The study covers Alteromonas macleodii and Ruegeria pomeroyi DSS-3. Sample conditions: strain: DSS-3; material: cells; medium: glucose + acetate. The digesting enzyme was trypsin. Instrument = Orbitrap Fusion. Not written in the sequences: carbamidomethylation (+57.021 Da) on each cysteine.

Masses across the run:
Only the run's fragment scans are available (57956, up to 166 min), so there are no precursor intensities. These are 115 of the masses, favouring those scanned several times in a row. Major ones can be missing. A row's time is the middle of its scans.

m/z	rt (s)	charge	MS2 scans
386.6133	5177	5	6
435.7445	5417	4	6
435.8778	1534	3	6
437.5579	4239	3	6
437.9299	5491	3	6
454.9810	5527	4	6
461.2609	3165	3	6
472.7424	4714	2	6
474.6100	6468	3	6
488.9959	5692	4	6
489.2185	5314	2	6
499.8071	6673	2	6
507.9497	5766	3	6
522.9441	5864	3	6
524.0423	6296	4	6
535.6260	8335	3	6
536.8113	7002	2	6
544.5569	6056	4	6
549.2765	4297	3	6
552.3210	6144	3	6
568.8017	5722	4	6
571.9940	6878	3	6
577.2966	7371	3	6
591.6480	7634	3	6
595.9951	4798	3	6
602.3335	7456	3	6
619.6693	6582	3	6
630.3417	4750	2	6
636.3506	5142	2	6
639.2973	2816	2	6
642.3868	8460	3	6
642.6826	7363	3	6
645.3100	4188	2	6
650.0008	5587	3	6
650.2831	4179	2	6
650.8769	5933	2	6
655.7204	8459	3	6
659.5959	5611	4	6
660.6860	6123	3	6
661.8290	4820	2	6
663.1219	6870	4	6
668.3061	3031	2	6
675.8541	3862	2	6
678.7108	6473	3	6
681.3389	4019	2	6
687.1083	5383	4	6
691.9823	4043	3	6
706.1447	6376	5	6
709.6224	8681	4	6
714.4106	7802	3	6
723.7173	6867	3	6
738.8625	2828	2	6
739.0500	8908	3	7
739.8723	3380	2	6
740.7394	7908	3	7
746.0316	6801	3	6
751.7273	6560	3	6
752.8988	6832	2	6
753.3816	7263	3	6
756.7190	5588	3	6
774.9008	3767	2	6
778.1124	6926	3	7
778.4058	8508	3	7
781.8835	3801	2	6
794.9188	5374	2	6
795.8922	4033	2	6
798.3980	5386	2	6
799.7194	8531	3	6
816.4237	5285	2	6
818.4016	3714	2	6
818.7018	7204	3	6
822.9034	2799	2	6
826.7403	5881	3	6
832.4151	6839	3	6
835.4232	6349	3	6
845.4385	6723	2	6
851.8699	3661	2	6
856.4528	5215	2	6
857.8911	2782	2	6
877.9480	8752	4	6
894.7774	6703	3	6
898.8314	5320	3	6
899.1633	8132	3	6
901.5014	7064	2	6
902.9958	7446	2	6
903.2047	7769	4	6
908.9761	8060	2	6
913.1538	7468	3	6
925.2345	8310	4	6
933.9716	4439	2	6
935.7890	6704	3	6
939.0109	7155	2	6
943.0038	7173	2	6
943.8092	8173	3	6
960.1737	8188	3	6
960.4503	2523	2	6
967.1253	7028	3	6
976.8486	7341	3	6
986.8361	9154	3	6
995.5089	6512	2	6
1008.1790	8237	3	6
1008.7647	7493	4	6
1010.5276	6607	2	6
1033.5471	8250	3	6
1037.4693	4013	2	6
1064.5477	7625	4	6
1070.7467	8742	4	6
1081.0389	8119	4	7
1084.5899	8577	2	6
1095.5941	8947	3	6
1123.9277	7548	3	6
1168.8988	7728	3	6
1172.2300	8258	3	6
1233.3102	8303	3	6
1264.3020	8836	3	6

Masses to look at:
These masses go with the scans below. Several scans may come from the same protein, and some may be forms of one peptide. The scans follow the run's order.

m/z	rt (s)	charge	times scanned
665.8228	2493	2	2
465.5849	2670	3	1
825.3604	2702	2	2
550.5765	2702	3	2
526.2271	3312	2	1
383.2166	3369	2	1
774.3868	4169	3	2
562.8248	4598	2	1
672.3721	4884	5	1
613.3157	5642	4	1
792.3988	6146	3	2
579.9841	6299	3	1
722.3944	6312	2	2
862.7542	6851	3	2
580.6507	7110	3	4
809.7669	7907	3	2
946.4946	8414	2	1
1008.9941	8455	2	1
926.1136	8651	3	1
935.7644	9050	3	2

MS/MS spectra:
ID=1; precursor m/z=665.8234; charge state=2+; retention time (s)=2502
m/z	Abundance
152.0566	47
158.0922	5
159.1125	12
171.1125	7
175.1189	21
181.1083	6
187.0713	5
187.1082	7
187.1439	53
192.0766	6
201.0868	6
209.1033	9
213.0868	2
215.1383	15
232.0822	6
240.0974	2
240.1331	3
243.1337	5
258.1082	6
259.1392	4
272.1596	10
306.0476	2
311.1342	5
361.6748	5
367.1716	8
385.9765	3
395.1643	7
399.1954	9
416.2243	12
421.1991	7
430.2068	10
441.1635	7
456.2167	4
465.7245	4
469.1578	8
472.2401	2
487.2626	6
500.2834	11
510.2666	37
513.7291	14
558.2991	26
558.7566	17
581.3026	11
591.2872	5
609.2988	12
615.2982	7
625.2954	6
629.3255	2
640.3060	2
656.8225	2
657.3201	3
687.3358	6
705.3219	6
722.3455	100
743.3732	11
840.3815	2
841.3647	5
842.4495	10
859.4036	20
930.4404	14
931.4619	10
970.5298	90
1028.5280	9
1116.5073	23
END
Best hit: TLGEAHPDYATR (very strong)
Source protein: TPR domain protein (SPO1186, Q5LU72)
Ion assignments: 722.3455 (y6), 187.1439 (a2), 510.2666 (y4), 1116.5073 (y10), 175.1189 (y1), 859.4036 (y7), 558.7566 (y10 2+), 215.1383 (b2), 930.4404 (y8), 609.2988 (b6), 581.3026 (a6), 430.2068 (y7 2+), 272.1596 (b3), 209.1033 (internal-AH), 171.1125 (internal-LG), 395.1643 (internal-GEAH), 615.2982 (y11 2+), 421.1991 (y7-H2O 2+), 181.1083 (internal-AH-CO), 201.0868 (internal-EA), 625.2954 (y5), 705.3219 (y6-NH3), 258.1082 (internal-GEA), 591.2872 (b6-H2O), 187.0713 (internal-GE), 158.0922 (y1-NH3), 361.6748 (y6 2+), 465.7245 (y8 2+), 259.1392 (y2-NH3), 657.3201 (precursor-H2O 2+ 13C), 213.0868 (internal-PD), 240.0974 (internal-GEA-H2O), 656.8225 (precursor-H2O 2+), 472.2401 (b5)

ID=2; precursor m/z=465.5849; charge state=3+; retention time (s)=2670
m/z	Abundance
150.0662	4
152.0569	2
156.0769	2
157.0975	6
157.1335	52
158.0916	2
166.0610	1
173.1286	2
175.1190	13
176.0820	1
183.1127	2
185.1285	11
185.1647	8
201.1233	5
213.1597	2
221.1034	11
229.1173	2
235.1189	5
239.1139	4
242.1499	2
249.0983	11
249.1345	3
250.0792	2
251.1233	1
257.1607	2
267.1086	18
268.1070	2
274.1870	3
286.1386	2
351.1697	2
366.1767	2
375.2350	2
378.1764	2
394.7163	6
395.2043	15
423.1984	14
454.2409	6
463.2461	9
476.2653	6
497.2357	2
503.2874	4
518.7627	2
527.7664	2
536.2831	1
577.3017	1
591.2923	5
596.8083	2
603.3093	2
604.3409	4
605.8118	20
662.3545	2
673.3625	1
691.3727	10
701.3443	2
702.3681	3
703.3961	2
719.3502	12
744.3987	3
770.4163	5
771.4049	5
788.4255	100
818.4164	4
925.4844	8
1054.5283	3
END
Best hit: ALGVEHPSTQTVR (very strong)
Source protein: TPR domain protein (SPO1186, Q5LU72)
Ion assignments: 788.4255 (y7), 157.1335 (a2), 605.8118 (y11 2+), 267.1086 (internal-EH), 423.1984 (internal-GVEH), 175.1190 (y1), 249.0983 (internal-EH-H2O), 185.1285 (b2), 691.3727 (y6), 463.2461 (y8 2+), 925.4844 (y8), 454.2409 (y8-H2O 2+), 157.0975 (internal-GV), 394.7163 (y7 2+), 201.1233 (internal-TV), 771.4049 (y7-NH3), 235.1189 (internal-HP), 770.4163 (y7-H2O), 604.3409 (y5), 239.1139 (internal-EH-CO), 1054.5283 (y9), 274.1870 (y2), 375.2350 (y3), 518.7627 (y9-H2O 2+), 242.1499 (b3), 229.1173 (internal-VE), 183.1127 (internal-TV-H2O), 158.0916 (y1-NH3), 286.1386 (internal-GVE), 366.1767 (internal-VEH), 527.7664 (y9 2+), 173.1286 (internal-TV-CO), 662.3545 (y12 2+), 257.1607 (y2-NH3), 596.8083 (y11-H2O 2+), 673.3625 (y6-H2O), 577.3017 (y10 2+)
Another precursor seems to contribute: IVQDAMVR (2+, m/z 466.25): 213.1597 (b2), 476.2653 (y4), 591.2923 (y5), 719.3502 (y6), 818.4164 (y7)

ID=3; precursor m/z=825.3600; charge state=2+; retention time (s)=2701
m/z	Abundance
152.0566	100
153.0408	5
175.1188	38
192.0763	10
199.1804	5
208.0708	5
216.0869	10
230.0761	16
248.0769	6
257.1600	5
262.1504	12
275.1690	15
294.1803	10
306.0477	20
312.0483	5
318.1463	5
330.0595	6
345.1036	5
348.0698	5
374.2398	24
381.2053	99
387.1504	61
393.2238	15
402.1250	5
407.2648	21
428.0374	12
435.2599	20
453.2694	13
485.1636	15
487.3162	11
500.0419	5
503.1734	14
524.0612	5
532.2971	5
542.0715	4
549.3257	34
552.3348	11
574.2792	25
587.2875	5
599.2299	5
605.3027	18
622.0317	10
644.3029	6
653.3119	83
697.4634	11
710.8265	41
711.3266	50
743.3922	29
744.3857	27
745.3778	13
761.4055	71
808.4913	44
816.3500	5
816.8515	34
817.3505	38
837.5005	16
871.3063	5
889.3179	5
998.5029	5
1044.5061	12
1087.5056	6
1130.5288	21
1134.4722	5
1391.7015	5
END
Best hit: NDDGTPSSDPDRFAR (very strong)
Source protein: 3-keto-5-aminohexanoate cleavage protein (SPOA0042, Q5LLI5)
Ion assignments: 653.3119 (y12 2+), 761.4055 (y6), 387.1504 (internal-PSSD), 711.3266 (y13 2+ 13C), 710.8265 (y13 2+), 817.3505 (precursor-NH3 2+ 13C), 175.1188 (y1), 549.3257 (y4), 816.8515 (precursor-NH3 2+), 743.3922 (y6-H2O), 744.3857 (y6-NH3), 574.2792 (y10 2+), 1130.5288 (y10-NH3), 230.0761 (b2), 393.2238 (y3), 485.1636 (b5-H2O), 503.1734 (b5), 644.3029 (y12-H2O 2+), 889.3179 (b9), 599.2299 (internal-PSSDPD), 402.1250 (b4), 816.3500 (precursor-H2O 2+), 532.2971 (y4-NH3), 345.1036 (b3), 871.3063 (b9-H2O)

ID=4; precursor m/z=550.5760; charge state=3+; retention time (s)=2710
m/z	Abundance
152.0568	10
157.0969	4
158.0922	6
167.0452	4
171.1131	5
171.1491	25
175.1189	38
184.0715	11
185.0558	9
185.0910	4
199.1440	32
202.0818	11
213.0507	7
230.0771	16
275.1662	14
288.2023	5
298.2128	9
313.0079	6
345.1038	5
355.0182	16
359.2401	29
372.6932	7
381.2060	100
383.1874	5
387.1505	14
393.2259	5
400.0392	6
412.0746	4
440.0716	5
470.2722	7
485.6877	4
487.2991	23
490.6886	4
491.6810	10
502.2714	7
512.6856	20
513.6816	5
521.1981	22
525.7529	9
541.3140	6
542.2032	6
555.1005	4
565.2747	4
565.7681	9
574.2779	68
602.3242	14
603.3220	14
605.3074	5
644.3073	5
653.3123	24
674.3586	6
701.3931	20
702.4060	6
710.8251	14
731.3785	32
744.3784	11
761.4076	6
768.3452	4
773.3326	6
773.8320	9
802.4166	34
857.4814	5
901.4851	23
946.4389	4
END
Same neutral mass as scan 3, in a different charge state and at about the same time. The peaks in common include that scan's b2, b3, y1, y3, y6, y10 2+, y12 2+ and y13 2+.
Best hit: NDDGTPSSDPDRFAR (very strong)
Source protein: 3-keto-5-aminohexanoate cleavage protein (SPOA0042, Q5LLI5)
Ion assignments: 381.2060 (y6 2+), 574.2779 (y10 2+), 175.1189 (y1), 653.3123 (y12 2+), 230.0771 (b2), 710.8251 (y13 2+), 387.1505 (internal-PSSD), 275.1662 (y4 2+), 744.3784 (y6-NH3), 202.0818 (a2), 525.7529 (y9 2+), 565.7681 (y10-NH3 2+), 213.0507 (b2-NH3), 372.6932 (y6-NH3 2+), 761.4076 (y6), 158.0922 (y1-NH3), 644.3073 (y12-H2O 2+), 393.2259 (y3), 345.1038 (b3), 185.0910 (internal-PS), 565.2747 (y10-H2O 2+), 946.4389 (y8-NH3), 157.0969 (internal-PS-CO), 768.3452 (y14 2+)
Another precursor seems to contribute: VVVAGATGNVGR (2+, m/z 550.31): 199.1440 (b2), 298.2128 (b3), 502.2714 (y5), 603.3220 (y6), 674.3586 (y7), 731.3785 (y8), 802.4166 (y9), 901.4851 (y10)

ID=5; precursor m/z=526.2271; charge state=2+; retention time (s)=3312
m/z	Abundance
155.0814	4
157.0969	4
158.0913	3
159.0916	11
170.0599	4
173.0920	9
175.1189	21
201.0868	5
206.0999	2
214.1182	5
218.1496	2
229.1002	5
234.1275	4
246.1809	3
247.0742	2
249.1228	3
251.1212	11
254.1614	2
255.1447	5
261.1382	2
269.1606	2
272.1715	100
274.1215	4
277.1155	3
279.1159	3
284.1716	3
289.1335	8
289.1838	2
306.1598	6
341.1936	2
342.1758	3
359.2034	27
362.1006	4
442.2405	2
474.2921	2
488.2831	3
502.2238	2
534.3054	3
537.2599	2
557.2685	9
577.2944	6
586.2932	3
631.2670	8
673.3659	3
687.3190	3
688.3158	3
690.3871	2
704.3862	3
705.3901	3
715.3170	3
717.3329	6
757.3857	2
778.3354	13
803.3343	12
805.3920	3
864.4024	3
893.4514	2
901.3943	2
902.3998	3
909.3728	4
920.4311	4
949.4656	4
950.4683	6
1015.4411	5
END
Best hit: AAMFEDDPR (very strong)
Source protein: Pyrimidine 5'-nucleotidase (SPO1374, Q5LTN9)
Ion assignments: 272.1715 (y2), 175.1189 (y1), 778.3354 (y6), 631.2670 (y5), 255.1447 (y2-NH3), 274.1215 (b3), 909.3728 (y7), 158.0913 (y1-NH3), 254.1614 (y2-H2O), 502.2238 (y4)
Another precursor seems to contribute: VGGMTEVEVK (2+, m/z 524.77): 157.0969 (b2), 214.1182 (b3), 246.1809 (y2), 474.2921 (y4), 704.3862 (y6), 949.4656 (y9)

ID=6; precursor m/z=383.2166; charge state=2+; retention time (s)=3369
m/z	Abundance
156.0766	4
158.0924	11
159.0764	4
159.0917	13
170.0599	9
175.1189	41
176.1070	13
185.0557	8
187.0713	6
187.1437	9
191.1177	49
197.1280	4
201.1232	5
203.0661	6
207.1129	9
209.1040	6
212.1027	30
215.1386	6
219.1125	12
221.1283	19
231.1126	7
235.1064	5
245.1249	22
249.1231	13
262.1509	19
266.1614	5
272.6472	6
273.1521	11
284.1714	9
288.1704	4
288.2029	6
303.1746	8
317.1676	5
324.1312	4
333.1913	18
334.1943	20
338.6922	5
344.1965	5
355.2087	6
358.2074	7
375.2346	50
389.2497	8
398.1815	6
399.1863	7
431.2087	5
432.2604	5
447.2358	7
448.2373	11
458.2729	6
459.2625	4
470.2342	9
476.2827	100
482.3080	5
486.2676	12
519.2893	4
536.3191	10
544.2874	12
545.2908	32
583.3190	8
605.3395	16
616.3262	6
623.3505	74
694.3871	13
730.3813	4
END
Best hit: AAFTLSR (very strong)
Source protein: TPR domain protein (SPO1186, Q5LU72)
Ion assignments: 476.2827 (y4), 623.3505 (y5), 375.2346 (y3), 191.1177 (internal-AF-CO), 175.1189 (y1), 245.1249 (y2-NH3), 262.1509 (y2), 221.1283 (internal-FT-CO), 605.3395 (y5-H2O), 249.1231 (internal-FT), 694.3871 (y6), 486.2676 (b5-H2O), 219.1125 (internal-AF), 158.0924 (y1-NH3), 187.1437 (internal-TL-CO), 303.1746 (y5-H2O 2+), 231.1126 (internal-FT-H2O), 358.2074 (y3-NH3), 458.2729 (y4-H2O), 215.1386 (internal-TL), 201.1232 (internal-LS), 338.6922 (y6-H2O 2+), 197.1280 (internal-TL-H2O)

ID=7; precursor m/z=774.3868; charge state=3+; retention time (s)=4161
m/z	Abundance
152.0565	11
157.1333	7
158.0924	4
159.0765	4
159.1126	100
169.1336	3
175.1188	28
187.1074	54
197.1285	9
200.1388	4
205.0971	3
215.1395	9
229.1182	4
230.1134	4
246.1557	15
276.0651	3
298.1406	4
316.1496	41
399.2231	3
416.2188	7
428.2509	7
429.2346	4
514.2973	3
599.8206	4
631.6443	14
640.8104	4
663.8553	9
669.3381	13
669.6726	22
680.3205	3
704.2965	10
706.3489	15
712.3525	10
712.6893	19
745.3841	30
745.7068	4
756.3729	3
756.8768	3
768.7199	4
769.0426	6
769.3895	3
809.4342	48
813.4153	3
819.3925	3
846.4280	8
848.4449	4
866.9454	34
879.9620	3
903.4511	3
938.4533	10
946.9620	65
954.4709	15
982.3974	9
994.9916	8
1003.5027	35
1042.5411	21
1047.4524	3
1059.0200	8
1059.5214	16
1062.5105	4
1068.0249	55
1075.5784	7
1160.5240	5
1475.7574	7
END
Best hit: SVELCDKYQRPVASWQQAR (very strong)
Source protein: 3-keto-5-aminohexanoate cleavage protein (SPOA0042, Q5LLI5)
Ion assignments: 159.1126 (a2), 946.9620 (y15 2+), 1068.0249 (y17 2+), 187.1074 (b2), 809.4342 (y13 2+), 316.1496 (b3), 1003.5027 (y16 2+), 866.9454 (y14 2+), 745.3841 (y12 2+), 175.1188 (y1), 669.6726 (y16 3+ 13C), 1042.5411 (y9), 712.6893 (y17 3+ 13C), 1059.5214 (y17-NH3 2+), 246.1557 (y2), 669.3381 (y16 3+), 938.4533 (y15-NH3 2+), 712.3525 (y17 3+), 704.2965 (b6), 663.8553 (y11 2+), 197.1285 (internal-PV), 994.9916 (y16-NH3 2+), 846.4280 (y7), 1059.0200 (y17-H2O 2+), 158.0924 (y1-NH3), 599.8206 (y10 2+), 229.1182 (internal-VE), 159.0765 (internal-AS), 298.1406 (b3-H2O), 429.2346 (b4), 680.3205 (b11-NH3 2+), 169.1336 (internal-PV-CO), 276.0651 (internal-CD)

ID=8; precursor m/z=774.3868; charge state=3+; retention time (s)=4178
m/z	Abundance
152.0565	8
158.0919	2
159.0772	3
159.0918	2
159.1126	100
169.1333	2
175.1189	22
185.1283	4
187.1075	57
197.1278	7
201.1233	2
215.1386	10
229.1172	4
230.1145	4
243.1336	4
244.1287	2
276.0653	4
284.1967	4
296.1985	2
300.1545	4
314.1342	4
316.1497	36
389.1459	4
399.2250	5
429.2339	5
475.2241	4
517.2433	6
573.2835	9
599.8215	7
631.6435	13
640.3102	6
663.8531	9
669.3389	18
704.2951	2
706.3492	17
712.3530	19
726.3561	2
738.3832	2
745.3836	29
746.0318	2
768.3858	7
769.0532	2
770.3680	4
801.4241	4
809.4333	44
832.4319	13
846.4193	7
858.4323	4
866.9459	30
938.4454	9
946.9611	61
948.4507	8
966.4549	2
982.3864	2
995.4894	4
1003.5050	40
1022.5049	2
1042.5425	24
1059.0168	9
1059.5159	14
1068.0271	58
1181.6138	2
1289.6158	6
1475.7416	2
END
The same precursor as scan 7 and at about the same time. Shared peaks include scan 7's y12 2+, y13 2+, y14 2+, y15 2+, y16 2+, y16 3+, y17 2+ and y17 3+.
Best hit: SVELCDKYQRPVASWQQAR (very strong)
Source protein: 3-keto-5-aminohexanoate cleavage protein (SPOA0042, Q5LLI5)
Ion assignments: 159.1126 (a2), 946.9611 (y15 2+), 1068.0271 (y17 2+), 187.1075 (b2), 809.4333 (y13 2+), 1003.5050 (y16 2+), 316.1497 (b3), 866.9459 (y14 2+), 745.3836 (y12 2+), 1042.5425 (y9), 175.1189 (y1), 712.3530 (y17 3+), 669.3389 (y16 3+), 1059.5159 (y17-NH3 2+), 215.1386 (internal-EL-CO), 1059.0168 (y17-H2O 2+), 663.8531 (y11 2+), 938.4454 (y15-NH3 2+), 197.1278 (internal-PV), 599.8215 (y10 2+), 846.4193 (y7), 768.3858 (precursor-H2O 3+), 640.3102 (b10 2+), 517.2433 (internal-LCDK), 429.2339 (b4), 229.1172 (internal-VE), 276.0653 (internal-CD), 389.1459 (internal-LCD), 243.1336 (internal-EL), 858.4323 (y14-NH3 2+), 159.0772 (internal-AS), 159.0918 (imm(W)), 158.0919 (y1-NH3), 704.2951 (b6), 1475.7416 (b12), 244.1287 (internal-DK), 201.1233 (internal-VE-CO), 169.1333 (internal-PV-CO), 1181.6138 (y10-NH3)

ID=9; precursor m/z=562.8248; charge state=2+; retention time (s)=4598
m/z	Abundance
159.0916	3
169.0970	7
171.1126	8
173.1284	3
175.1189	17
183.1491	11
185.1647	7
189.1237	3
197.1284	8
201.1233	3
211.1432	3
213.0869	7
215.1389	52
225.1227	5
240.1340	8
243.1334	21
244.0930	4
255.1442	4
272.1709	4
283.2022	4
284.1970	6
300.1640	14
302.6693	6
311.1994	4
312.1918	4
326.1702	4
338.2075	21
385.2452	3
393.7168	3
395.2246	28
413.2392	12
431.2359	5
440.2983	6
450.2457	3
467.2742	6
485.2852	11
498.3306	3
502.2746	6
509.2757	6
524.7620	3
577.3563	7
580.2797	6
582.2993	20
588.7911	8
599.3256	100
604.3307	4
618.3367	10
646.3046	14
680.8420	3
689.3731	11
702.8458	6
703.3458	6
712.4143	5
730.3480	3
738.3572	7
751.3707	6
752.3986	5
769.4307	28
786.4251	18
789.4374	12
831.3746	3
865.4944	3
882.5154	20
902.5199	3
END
Best hit: EILGLPAAARN (very strong)
Source protein: 3-keto-5-aminohexanoate cleavage protein (SPOA0042, Q5LLI5)
Ion assignments: 599.3256 (y6), 215.1389 (a2), 395.2246 (b4-H2O), 769.4307 (y8), 338.2075 (b3-H2O), 243.1334 (b2), 582.2993 (y6-NH3), 882.5154 (y9), 300.1640 (y6 2+), 413.2392 (b4), 183.1491 (internal-LP-CO), 240.1340 (internal-PAA), 171.1126 (internal-LG), 169.0970 (internal-PA), 502.2746 (y5), 284.1970 (internal-ILG), 467.2742 (internal-PAAAR), 712.4143 (y7), 225.1227 (b2-H2O), 431.2359 (y4), 752.3986 (y8-NH3), 865.4944 (y9-NH3), 211.1432 (internal-LP), 385.2452 (a4)

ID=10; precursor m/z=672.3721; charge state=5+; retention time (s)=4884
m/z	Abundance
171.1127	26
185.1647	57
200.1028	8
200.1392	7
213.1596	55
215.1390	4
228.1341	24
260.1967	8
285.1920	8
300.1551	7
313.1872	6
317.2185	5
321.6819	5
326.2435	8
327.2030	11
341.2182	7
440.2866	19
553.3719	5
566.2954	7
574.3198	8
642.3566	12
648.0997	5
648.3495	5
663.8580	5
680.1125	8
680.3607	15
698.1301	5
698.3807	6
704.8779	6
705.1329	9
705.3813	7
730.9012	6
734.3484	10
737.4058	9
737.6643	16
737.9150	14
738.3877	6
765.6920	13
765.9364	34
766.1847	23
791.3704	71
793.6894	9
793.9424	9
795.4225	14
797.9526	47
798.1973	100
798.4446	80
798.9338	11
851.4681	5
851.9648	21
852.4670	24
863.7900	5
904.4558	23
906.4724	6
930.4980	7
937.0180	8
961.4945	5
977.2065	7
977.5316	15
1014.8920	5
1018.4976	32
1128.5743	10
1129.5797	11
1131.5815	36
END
Best hit: unassigned
Some peaks fit a peptide that may have been co-isolated: IVLNIGCGAEAVK (2+, m/z 672.37): 213.1596 (b2), 317.2185 (y3), 326.2435 (b3), 440.2866 (b4), 553.3719 (b5), 574.3198 (y6), 734.3484 (y7), 791.3704 (y8), 904.4558 (y9), 1018.4976 (y10), 1131.5815 (y11)

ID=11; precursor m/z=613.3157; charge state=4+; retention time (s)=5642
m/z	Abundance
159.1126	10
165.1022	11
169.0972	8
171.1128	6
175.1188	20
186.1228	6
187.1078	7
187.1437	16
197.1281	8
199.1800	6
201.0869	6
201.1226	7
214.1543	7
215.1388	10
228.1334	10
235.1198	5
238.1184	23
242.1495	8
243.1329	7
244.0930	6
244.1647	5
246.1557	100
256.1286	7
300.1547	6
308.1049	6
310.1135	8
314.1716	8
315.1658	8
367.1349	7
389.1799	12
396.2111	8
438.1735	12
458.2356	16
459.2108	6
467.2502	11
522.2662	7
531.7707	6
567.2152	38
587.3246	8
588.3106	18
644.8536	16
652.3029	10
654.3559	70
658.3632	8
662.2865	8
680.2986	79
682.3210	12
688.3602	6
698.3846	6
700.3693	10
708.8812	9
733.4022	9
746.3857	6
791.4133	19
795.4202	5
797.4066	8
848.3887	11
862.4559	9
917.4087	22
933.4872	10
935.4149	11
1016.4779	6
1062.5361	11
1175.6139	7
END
Best hit: DGHGAELPASVQLIEAAHPVPDAR (very strong)
Source protein: MOFRL family protein (SPO2993, Q5LP57)
Ion assignments: 246.1557 (y2), 680.2986 (b7), 654.3559 (y6), 567.2152 (b6), 238.1184 (internal-PAS-H2O), 917.4087 (b10-H2O), 175.1188 (y1), 791.4133 (y7), 588.3106 (y11 2+), 644.8536 (y12 2+), 458.2356 (y4), 438.1735 (b5), 389.1799 (b8 2+), 848.3887 (b9), 467.2502 (y9 2+), 935.4149 (b10), 1062.5361 (y10), 159.1126 (internal-SV-CO), 215.1388 (internal-EL-CO), 933.4872 (y9), 652.3029 (a7), 700.3693 (y13-NH3 2+), 228.1334 (internal-VQ), 862.4559 (y8), 708.8812 (y13 2+), 310.1135 (b3), 169.0972 (internal-PA), 662.2865 (b7-H2O), 242.1495 (internal-QL), 315.1658 (internal-SVQ), 396.2111 (y7 2+), 314.1716 (internal-AEL), 197.1281 (internal-PV), 243.1329 (internal-EL), 367.1349 (b4), 1175.6139 (y11), 214.1543 (internal-QL-CO), 256.1286 (internal-PAS), 187.1078 (internal-SV), 531.7707 (y10 2+), 459.2108 (b10-H2O 2+), 201.0869 (internal-AE), 1016.4779 (b11-H2O), 235.1198 (internal-HP)

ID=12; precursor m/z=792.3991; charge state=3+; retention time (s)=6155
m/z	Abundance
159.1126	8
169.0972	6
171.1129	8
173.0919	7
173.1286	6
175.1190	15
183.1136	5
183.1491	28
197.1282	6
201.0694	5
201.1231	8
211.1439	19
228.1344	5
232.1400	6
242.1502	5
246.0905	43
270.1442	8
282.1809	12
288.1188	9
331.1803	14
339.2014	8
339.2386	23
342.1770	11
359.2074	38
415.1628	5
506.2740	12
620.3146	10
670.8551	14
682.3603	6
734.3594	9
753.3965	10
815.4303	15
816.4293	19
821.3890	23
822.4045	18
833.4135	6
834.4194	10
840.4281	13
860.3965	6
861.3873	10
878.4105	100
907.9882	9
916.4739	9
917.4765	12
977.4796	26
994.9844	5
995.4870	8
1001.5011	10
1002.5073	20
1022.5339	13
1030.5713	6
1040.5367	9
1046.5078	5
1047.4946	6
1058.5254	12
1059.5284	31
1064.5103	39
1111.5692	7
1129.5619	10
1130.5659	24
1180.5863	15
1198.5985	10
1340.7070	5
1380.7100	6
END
Best hit: GGMLPLKPDMASLSVGSNNFPSR (very strong)
Source protein: 3-keto-5-aminohexanoate cleavage protein (SPOA0042, Q5LLI5)
Ion assignments: 878.4105 (y8), 246.0905 (b3), 1064.5103 (y10), 359.2074 (y3), 183.1491 (internal-LP-CO), 977.4796 (y9), 339.2386 (internal-PLK), 821.3890 (y7), 211.1439 (internal-LP), 175.1190 (y1), 1180.5863 (b12-H2O), 506.2740 (y4), 342.1770 (y3-NH3), 861.3873 (y8-NH3), 1198.5985 (b12), 620.3146 (y5), 734.3594 (y6), 1040.5367 (b10), 201.1231 (internal-SL), 1111.5692 (b11), 860.3965 (y8-H2O), 682.3603 (internal-PLKPDM), 1380.7100 (b14-H2O), 173.1286 (internal-SL-CO), 1047.4946 (y10-NH3), 183.1136 (internal-SL-H2O), 1046.5078 (y10-H2O), 415.1628 (internal-PDMA)

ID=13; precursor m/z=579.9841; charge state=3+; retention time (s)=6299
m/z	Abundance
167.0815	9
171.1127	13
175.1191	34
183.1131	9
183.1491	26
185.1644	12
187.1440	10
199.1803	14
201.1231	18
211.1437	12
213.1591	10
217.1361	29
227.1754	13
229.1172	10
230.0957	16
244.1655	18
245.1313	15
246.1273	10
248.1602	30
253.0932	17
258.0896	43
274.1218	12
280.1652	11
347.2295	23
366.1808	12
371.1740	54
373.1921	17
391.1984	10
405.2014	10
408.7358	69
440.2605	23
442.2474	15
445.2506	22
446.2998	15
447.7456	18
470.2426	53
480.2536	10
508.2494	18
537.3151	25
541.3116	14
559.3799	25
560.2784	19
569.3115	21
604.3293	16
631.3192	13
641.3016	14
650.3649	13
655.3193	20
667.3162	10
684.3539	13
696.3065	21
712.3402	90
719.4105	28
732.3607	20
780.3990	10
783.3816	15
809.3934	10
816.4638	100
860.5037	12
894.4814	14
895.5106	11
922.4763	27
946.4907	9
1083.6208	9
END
Best hit: AALDHFGPLPCLVVTK (very strong)
Source protein: MOFRL family protein (SPO2993, Q5LP57)
Ion assignments: 816.4638 (y7), 712.3402 (b7), 408.7358 (y7 2+), 371.1740 (internal-LPC), 470.2426 (internal-PCLV), 248.1602 (y2), 719.4105 (y6), 922.4763 (b9), 559.3799 (y5), 347.2295 (y3), 569.3115 (internal-PCLVV), 655.3193 (b6), 508.2494 (b5), 373.1921 (internal-CLV), 446.2998 (y4), 894.4814 (a9), 480.2536 (a5), 809.3934 (b8), 405.2014 (b8 2+), 1083.6208 (y10)

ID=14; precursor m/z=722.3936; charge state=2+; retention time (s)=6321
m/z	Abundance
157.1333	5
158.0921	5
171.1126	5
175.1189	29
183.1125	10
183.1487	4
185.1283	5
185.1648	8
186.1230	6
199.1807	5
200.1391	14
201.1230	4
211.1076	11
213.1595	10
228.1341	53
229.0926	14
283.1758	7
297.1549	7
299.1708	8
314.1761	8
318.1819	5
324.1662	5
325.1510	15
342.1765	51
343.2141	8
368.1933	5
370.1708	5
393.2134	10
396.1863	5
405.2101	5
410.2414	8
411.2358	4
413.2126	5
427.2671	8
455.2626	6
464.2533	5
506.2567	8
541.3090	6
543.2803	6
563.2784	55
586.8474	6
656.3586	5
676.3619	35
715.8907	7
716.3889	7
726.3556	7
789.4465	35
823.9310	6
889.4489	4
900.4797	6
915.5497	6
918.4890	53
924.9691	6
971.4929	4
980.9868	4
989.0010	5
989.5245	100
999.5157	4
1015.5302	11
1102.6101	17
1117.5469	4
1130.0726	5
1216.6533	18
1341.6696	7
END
Best hit: LNNLAELLGTTER (very strong)
Source protein: TPR domain protein (SPO1186, Q5LU72)
Ion assignments: 989.5245 (y9), 563.2784 (y5), 918.4890 (y8), 228.1341 (b2), 342.1765 (b3), 789.4465 (y7), 676.3619 (y6), 175.1189 (y1), 1216.6533 (y11), 1102.6101 (y10), 325.1510 (b3-NH3), 200.1391 (a2), 229.0926 (internal-NN), 211.1076 (b2-NH3), 427.2671 (a4), 506.2567 (y4), 299.1708 (internal-NLA), 455.2626 (b4), 900.4797 (y8-H2O), 405.2101 (y3), 185.1283 (internal-LA), 157.1333 (internal-LA-CO), 171.1126 (internal-LG), 324.1662 (b3-H2O), 158.0921 (y1-NH3), 413.2126 (internal-NNLA)

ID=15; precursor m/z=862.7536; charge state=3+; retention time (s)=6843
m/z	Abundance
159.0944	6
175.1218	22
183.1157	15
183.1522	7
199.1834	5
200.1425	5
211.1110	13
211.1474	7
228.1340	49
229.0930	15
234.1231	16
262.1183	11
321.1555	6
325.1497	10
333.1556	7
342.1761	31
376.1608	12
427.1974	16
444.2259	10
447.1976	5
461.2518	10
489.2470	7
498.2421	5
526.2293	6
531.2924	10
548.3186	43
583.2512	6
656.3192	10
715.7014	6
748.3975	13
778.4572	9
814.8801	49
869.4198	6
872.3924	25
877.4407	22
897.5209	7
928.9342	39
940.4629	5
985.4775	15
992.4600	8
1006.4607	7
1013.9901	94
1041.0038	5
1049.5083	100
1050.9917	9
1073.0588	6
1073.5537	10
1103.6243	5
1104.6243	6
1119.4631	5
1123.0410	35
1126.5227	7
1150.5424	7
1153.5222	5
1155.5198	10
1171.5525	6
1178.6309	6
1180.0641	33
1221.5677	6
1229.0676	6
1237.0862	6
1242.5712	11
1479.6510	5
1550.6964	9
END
Best hit: LNNFAGLLDSTERYDEAEPLYR (very strong)
Source protein: TPR domain protein (SPO1186, Q5LU72)
Ion assignments: 1049.5083 (y18 2+), 1013.9901 (y17 2+), 228.1340 (b2), 814.8801 (y13 2+), 548.3186 (y4), 928.9342 (y15 2+), 1123.0410 (y19 2+), 1180.0641 (y20 2+), 342.1761 (b3), 872.3924 (y14 2+), 877.4407 (y7), 234.1231 (internal-NF-CO), 229.0930 (internal-NN), 985.4775 (y16 2+), 748.3975 (y6), 376.1608 (internal-NNF), 262.1183 (internal-NF), 656.3192 (y10 2+), 461.2518 (a4), 325.1497 (b3-NH3), 1155.5198 (y9), 531.2924 (y4-NH3), 992.4600 (y8), 333.1556 (internal-NFA), 489.2470 (b4), 1237.0862 (y21 2+), 1171.5525 (y20-NH3 2+), 321.1555 (y2-NH3), 1041.0038 (y18-NH3 2+), 447.1976 (internal-NNFA)

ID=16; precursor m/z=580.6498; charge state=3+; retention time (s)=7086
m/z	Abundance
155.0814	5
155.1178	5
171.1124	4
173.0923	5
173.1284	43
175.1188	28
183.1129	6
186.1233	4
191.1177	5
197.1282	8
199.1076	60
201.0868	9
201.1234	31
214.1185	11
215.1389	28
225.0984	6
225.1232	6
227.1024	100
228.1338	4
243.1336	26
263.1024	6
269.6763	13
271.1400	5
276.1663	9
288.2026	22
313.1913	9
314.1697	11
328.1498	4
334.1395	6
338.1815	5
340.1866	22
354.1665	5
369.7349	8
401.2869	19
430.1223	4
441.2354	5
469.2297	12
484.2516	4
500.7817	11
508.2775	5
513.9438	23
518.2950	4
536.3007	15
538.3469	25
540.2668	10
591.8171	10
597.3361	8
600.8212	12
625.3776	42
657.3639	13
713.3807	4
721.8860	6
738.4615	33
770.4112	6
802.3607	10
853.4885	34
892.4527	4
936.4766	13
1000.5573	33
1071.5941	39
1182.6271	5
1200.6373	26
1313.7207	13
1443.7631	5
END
Best hit: VTPEIEAFDLSHILR (very strong)
Source protein: 3-keto-5-aminohexanoate cleavage protein (SPOA0042, Q5LLI5)
Ion assignments: 227.1024 (internal-PE), 199.1076 (internal-TP), 173.1284 (a2), 625.3776 (y5), 1071.5941 (y9), 853.4885 (y7), 1000.5573 (y8), 738.4615 (y6), 201.1234 (b2), 175.1188 (y1), 215.1389 (internal-EI-CO), 243.1336 (internal-EI), 1200.6373 (y10), 538.3469 (y4), 513.9438 (y13 3+), 288.2026 (y2), 340.1866 (internal-PEI), 401.2869 (y3), 536.3007 (y9 2+), 657.3639 (y11 2+), 269.6763 (y4 2+), 1313.7207 (y11), 469.2297 (internal-PEIE), 600.8212 (y10 2+), 314.1697 (internal-IEA), 500.7817 (y8 2+), 591.8171 (y10-H2O 2+), 540.2668 (internal-PEIEA), 313.1913 (y5 2+), 201.0868 (internal-EA), 369.7349 (y6 2+), 721.8860 (y12 2+), 225.1232 (internal-EI-H2O), 183.1129 (b2-H2O), 263.1024 (internal-FD), 770.4112 (y13 2+), 334.1395 (internal-AFD), 225.0984 (internal-SH), 338.1815 (internal-LSH), 1182.6271 (y10-H2O), 173.0923 (internal-EA-CO), 441.2354 (internal-TPEI), 171.1124 (internal-TP-CO), 328.1498 (internal-TPE)

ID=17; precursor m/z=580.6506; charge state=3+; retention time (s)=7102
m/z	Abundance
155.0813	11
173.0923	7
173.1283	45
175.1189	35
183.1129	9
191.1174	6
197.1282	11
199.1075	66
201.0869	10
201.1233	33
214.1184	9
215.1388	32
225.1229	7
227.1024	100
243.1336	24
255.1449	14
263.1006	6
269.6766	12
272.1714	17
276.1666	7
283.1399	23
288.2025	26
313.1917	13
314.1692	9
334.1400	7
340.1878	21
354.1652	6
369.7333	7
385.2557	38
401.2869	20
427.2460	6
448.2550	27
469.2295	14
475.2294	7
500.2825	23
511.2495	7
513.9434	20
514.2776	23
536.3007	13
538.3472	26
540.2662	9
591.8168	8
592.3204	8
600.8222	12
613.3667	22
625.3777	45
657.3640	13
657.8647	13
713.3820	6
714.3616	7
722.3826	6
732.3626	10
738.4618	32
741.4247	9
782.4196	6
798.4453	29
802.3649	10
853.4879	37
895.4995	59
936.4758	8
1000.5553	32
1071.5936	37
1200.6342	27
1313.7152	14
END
Same precursor as scan 16 and at about the same time. Shared peaks include that scan's y8, y9, y9 2+, y10, y10 2+, y11, y11 2+ and y13 3+.
Best hit: VTPEIEAFDLSHILR (very strong)
Source protein: 3-keto-5-aminohexanoate cleavage protein (SPOA0042, Q5LLI5)
Ion assignments: 227.1024 (internal-PE), 199.1075 (internal-TP), 173.1283 (a2), 625.3777 (y5), 853.4879 (y7), 1071.5936 (y9), 175.1189 (y1), 201.1233 (b2), 1000.5553 (y8), 215.1388 (internal-EI-CO), 738.4618 (y6), 1200.6342 (y10), 538.3472 (y4), 288.2025 (y2), 243.1336 (internal-EI), 514.2776 (y13 3+ 13C), 340.1878 (internal-PEI), 513.9434 (y13 3+), 401.2869 (y3), 1313.7152 (y11), 469.2295 (internal-PEIE), 657.8647 (y11 2+ 13C), 536.3007 (y9 2+), 313.1917 (y5 2+), 657.3640 (y11 2+), 600.8222 (y10 2+), 269.6766 (y4 2+), 201.0869 (internal-EA), 540.2662 (internal-PEIEA), 183.1129 (b2-H2O), 314.1692 (internal-IEA), 592.3204 (y10-H2O 2+ 13C), 591.8168 (y10-H2O 2+), 369.7333 (y6 2+), 173.0923 (internal-EA-CO), 334.1400 (internal-AFD), 225.1229 (internal-EI-H2O), 263.1006 (internal-FD), 427.2460 (y7 2+)

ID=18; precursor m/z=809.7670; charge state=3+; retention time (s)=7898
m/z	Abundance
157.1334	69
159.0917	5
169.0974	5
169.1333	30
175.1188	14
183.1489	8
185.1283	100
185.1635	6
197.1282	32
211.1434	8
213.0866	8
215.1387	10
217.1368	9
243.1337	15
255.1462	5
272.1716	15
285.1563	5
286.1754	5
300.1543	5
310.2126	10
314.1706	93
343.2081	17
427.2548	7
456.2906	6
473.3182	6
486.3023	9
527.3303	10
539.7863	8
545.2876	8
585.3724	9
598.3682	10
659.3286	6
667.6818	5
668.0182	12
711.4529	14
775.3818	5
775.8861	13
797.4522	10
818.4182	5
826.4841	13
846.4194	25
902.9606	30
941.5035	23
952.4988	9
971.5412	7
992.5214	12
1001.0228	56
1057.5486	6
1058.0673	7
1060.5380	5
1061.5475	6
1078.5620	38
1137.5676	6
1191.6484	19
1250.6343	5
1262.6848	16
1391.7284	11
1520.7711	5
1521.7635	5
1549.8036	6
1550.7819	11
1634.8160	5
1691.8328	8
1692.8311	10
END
Best hit: ALELPVLGNEEALHDDLAALAPR (very strong)
Source protein: MOFRL family protein (SPO2993, Q5LP57)
Ion assignments: 185.1283 (b2), 314.1706 (b3), 157.1334 (a2), 1001.0228 (y19 2+), 1078.5620 (y10), 197.1282 (internal-PV), 169.1333 (internal-PV-CO), 902.9606 (y17 2+), 846.4194 (y16 2+), 941.5035 (y9), 1191.6484 (y11), 343.2081 (y3), 1262.6848 (y12), 243.1337 (internal-LE), 272.1716 (y2), 175.1188 (y1), 711.4529 (y7), 826.4841 (y8), 1391.7284 (y13), 527.3303 (y5), 215.1387 (internal-LE-CO), 310.2126 (internal-LPV), 1692.8311 (y16 13C), 598.3682 (y6), 952.4988 (y18 2+), 1691.8328 (y16), 211.1434 (internal-LP), 539.7863 (y10 2+), 183.1489 (internal-LP-CO), 427.2548 (b4), 456.2906 (y4), 255.1462 (y2-NH3), 286.1754 (a3), 169.0974 (internal-AP), 1521.7635 (y14 13C), 1634.8160 (y15), 300.1543 (internal-DLA), 285.1563 (internal-LGN), 1520.7711 (y14)

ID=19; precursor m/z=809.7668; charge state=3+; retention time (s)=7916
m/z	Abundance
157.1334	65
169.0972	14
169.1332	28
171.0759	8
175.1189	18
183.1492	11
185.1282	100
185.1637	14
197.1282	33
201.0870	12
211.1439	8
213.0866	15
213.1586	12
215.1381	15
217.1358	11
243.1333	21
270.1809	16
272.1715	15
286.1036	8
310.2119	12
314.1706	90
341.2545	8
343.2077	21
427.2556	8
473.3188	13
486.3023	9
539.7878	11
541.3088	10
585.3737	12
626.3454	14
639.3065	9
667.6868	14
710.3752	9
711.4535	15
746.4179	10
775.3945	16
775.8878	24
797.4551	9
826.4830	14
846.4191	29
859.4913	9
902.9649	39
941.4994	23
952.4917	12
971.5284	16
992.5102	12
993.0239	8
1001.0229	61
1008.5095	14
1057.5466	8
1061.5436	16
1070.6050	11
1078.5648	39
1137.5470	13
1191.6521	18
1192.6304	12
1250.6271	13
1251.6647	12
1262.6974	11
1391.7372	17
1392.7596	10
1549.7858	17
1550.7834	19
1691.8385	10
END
Same precursor as scan 18 and at about the same time. Shared peaks include that scan's y11, y12, y13, y16, y16 2+, y17 2+, y18 2+ and y19 2+.
Best hit: ALELPVLGNEEALHDDLAALAPR (very strong)
Source protein: MOFRL family protein (SPO2993, Q5LP57)
Ion assignments: 185.1282 (b2), 314.1706 (b3), 157.1334 (a2), 1001.0229 (y19 2+), 902.9649 (y17 2+), 1078.5648 (y10), 197.1282 (internal-PV), 846.4191 (y16 2+), 169.1332 (internal-PV-CO), 941.4994 (y9), 243.1333 (internal-LE), 343.2077 (y3), 175.1189 (y1), 1191.6521 (y11), 1391.7372 (y13), 1061.5436 (y10-NH3), 270.1809 (internal-VLG), 215.1381 (internal-LE-CO), 711.4535 (y7), 272.1715 (y2), 826.4830 (y8), 169.0972 (internal-AP), 185.1637 (internal-VL-CO), 310.2119 (internal-LPV), 213.1586 (internal-VL), 952.4917 (y18 2+), 201.0870 (internal-EA), 992.5102 (y19-NH3 2+), 1262.6974 (y12), 183.1492 (internal-LP-CO), 539.7878 (y10 2+), 1691.8385 (y16), 211.1439 (internal-LP), 427.2556 (b4)

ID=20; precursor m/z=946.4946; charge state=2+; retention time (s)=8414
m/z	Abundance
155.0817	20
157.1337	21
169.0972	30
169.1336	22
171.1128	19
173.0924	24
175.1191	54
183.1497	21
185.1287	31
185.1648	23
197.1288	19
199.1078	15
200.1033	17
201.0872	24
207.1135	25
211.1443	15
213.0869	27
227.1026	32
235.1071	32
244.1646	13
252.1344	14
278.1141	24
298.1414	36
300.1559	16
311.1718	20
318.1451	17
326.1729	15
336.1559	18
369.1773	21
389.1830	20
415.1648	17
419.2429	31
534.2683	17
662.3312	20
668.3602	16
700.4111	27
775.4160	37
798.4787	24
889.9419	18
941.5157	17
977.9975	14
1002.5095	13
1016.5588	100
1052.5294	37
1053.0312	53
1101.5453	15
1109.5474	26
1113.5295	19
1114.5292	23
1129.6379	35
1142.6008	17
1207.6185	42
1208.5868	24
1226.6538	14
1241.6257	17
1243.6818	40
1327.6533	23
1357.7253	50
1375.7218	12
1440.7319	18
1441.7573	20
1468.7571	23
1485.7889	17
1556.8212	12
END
Best hit: YATAQNNLAGLLQDMLR (strong)
Source protein: TPR domain protein (SPO1186, Q5LU72)
Ion assignments: 1016.5588 (y9), 175.1191 (y1), 1357.7253 (y12), 1243.6818 (y11), 775.4160 (y6), 1129.6379 (y10), 235.1071 (b2), 419.2429 (y3), 207.1135 (a2), 1468.7571 (y13-NH3), 662.3312 (y5), 389.1830 (b4-H2O), 336.1559 (b3), 1485.7889 (y13), 534.2683 (y4), 318.1451 (b3-H2O), 1226.6538 (y11-NH3), 1556.8212 (y14)

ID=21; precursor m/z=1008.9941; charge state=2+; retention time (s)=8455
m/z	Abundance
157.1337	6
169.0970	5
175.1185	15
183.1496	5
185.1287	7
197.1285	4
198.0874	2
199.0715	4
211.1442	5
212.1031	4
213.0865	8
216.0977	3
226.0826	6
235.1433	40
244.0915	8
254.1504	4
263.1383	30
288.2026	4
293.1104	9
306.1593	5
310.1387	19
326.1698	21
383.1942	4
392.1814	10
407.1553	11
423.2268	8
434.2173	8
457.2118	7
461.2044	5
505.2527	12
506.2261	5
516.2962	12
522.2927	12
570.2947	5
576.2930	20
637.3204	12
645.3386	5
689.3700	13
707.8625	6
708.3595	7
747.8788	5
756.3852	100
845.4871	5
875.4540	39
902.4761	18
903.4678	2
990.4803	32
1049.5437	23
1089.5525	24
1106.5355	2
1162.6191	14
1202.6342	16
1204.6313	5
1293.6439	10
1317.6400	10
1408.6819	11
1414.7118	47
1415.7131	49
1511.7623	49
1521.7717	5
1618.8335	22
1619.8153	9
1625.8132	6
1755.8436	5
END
Best hit: VYENPPDLVDWLAAQMR (very strong)
Source protein: 3-keto-5-aminohexanoate cleavage protein (SPOA0042, Q5LLI5)
Ion assignments: 756.3852 (y13 2+), 1511.7623 (y13), 1415.7131 (y12 13C), 1414.7118 (y12), 235.1433 (a2), 875.4540 (y7), 990.4803 (y8), 263.1383 (b2), 1089.5525 (y9), 326.1698 (internal-PDL), 576.2930 (y5), 310.1387 (internal-PPD), 1202.6342 (y10), 175.1185 (y1), 689.3700 (y6), 637.3204 (internal-PPDLVD), 505.2527 (y4), 522.2927 (internal-PPDLV), 407.1553 (internal-YEN), 392.1814 (b3), 293.1104 (internal-YE), 213.0865 (internal-PD), 244.0915 (internal-EN), 434.2173 (y3), 185.1287 (internal-LA), 708.3595 (y12 2+ 13C), 1625.8132 (y14), 226.0826 (internal-EN-H2O), 157.1337 (internal-LA-CO), 707.8625 (y12 2+), 306.1593 (y2), 747.8788 (y13-NH3 2+), 506.2261 (b4), 212.1031 (internal-NP), 216.0977 (internal-EN-CO)

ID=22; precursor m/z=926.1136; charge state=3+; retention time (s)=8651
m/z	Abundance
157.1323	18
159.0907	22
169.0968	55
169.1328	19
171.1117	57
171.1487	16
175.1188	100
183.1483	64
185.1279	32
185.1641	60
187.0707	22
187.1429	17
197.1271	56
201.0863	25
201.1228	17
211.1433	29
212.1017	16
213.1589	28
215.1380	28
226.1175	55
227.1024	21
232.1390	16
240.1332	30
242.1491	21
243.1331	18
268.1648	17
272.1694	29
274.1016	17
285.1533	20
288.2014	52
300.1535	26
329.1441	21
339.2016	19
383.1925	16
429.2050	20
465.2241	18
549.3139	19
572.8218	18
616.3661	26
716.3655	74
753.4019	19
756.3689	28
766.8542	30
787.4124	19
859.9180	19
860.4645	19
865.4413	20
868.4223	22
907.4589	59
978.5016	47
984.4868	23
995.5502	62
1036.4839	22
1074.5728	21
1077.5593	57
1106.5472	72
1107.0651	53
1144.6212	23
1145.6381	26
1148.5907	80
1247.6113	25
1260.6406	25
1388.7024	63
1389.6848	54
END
Best hit: unknown

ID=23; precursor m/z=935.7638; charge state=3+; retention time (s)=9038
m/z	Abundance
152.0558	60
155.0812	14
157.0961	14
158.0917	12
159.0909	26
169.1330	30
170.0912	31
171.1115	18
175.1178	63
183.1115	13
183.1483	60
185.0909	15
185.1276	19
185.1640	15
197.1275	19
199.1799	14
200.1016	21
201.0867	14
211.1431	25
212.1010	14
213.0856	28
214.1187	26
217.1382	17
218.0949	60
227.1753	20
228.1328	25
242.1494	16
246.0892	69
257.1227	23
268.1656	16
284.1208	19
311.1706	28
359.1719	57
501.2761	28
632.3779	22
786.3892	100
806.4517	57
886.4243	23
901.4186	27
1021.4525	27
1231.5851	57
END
Best hit: not identified

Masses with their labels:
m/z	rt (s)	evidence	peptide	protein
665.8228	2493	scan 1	TLGEAHPDYATR	TPR domain protein (Q5LU72)
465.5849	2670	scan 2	ALGVEHPSTQTVR	TPR domain protein (Q5LU72)
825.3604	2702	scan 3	NDDGTPSSDPDRFAR	3-keto-5-aminohexanoate cleavage protein (Q5LLI5)
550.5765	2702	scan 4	NDDGTPSSDPDRFAR	3-keto-5-aminohexanoate cleavage protein (Q5LLI5)
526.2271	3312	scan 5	AAMFEDDPR	Pyrimidine 5'-nucleotidase (Q5LTN9)
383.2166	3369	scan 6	AAFTLSR	TPR domain protein (Q5LU72)
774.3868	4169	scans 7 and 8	SVELCDKYQRPVASWQQAR	3-keto-5-aminohexanoate cleavage protein (Q5LLI5)
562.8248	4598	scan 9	EILGLPAAARN	3-keto-5-aminohexanoate cleavage protein (Q5LLI5)
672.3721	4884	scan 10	unassigned	-
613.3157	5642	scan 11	DGHGAELPASVQLIEAAHPVPDAR	MOFRL family protein (Q5LP57)
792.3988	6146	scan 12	GGMLPLKPDMASLSVGSNNFPSR	3-keto-5-aminohexanoate cleavage protein (Q5LLI5)
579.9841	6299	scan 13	AALDHFGPLPCLVVTK	MOFRL family protein (Q5LP57)
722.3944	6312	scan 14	LNNLAELLGTTER	TPR domain protein (Q5LU72)
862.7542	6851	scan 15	LNNFAGLLDSTERYDEAEPLYR	TPR domain protein (Q5LU72)
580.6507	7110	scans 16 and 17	VTPEIEAFDLSHILR	3-keto-5-aminohexanoate cleavage protein (Q5LLI5)
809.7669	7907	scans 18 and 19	ALELPVLGNEEALHDDLAALAPR	MOFRL family protein (Q5LP57)
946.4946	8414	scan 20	YATAQNNLAGLLQDMLR	TPR domain protein (Q5LU72)
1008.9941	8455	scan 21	VYENPPDLVDWLAAQMR	3-keto-5-aminohexanoate cleavage protein (Q5LLI5)
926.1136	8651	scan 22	unassigned	-
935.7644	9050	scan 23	unassigned	-

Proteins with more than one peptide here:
- Scans 1, 2, 6, 14, 15 and 20: 6 peptides of TPR domain protein (SPO1186, Q5LU72). These scans cover residues 49-55, 190-206, 236-248, 308-341 and 350-362 of its 374 residues.
- Scans 3, 4, 7, 8, 9, 12, 16, 17 and 21: 6 peptides of 3-keto-5-aminohexanoate cleavage protein (SPOA0042, Q5LLI5). These scans cover residues 56-70, 99-138, 142-156 and 254-283 of its 283 residues.
- Scans 11, 13, 18 and 19: 3 peptides of MOFRL family protein (SPO2993, Q5LP57). These scans cover residues 51-90 and 228-250 of its 368 residues.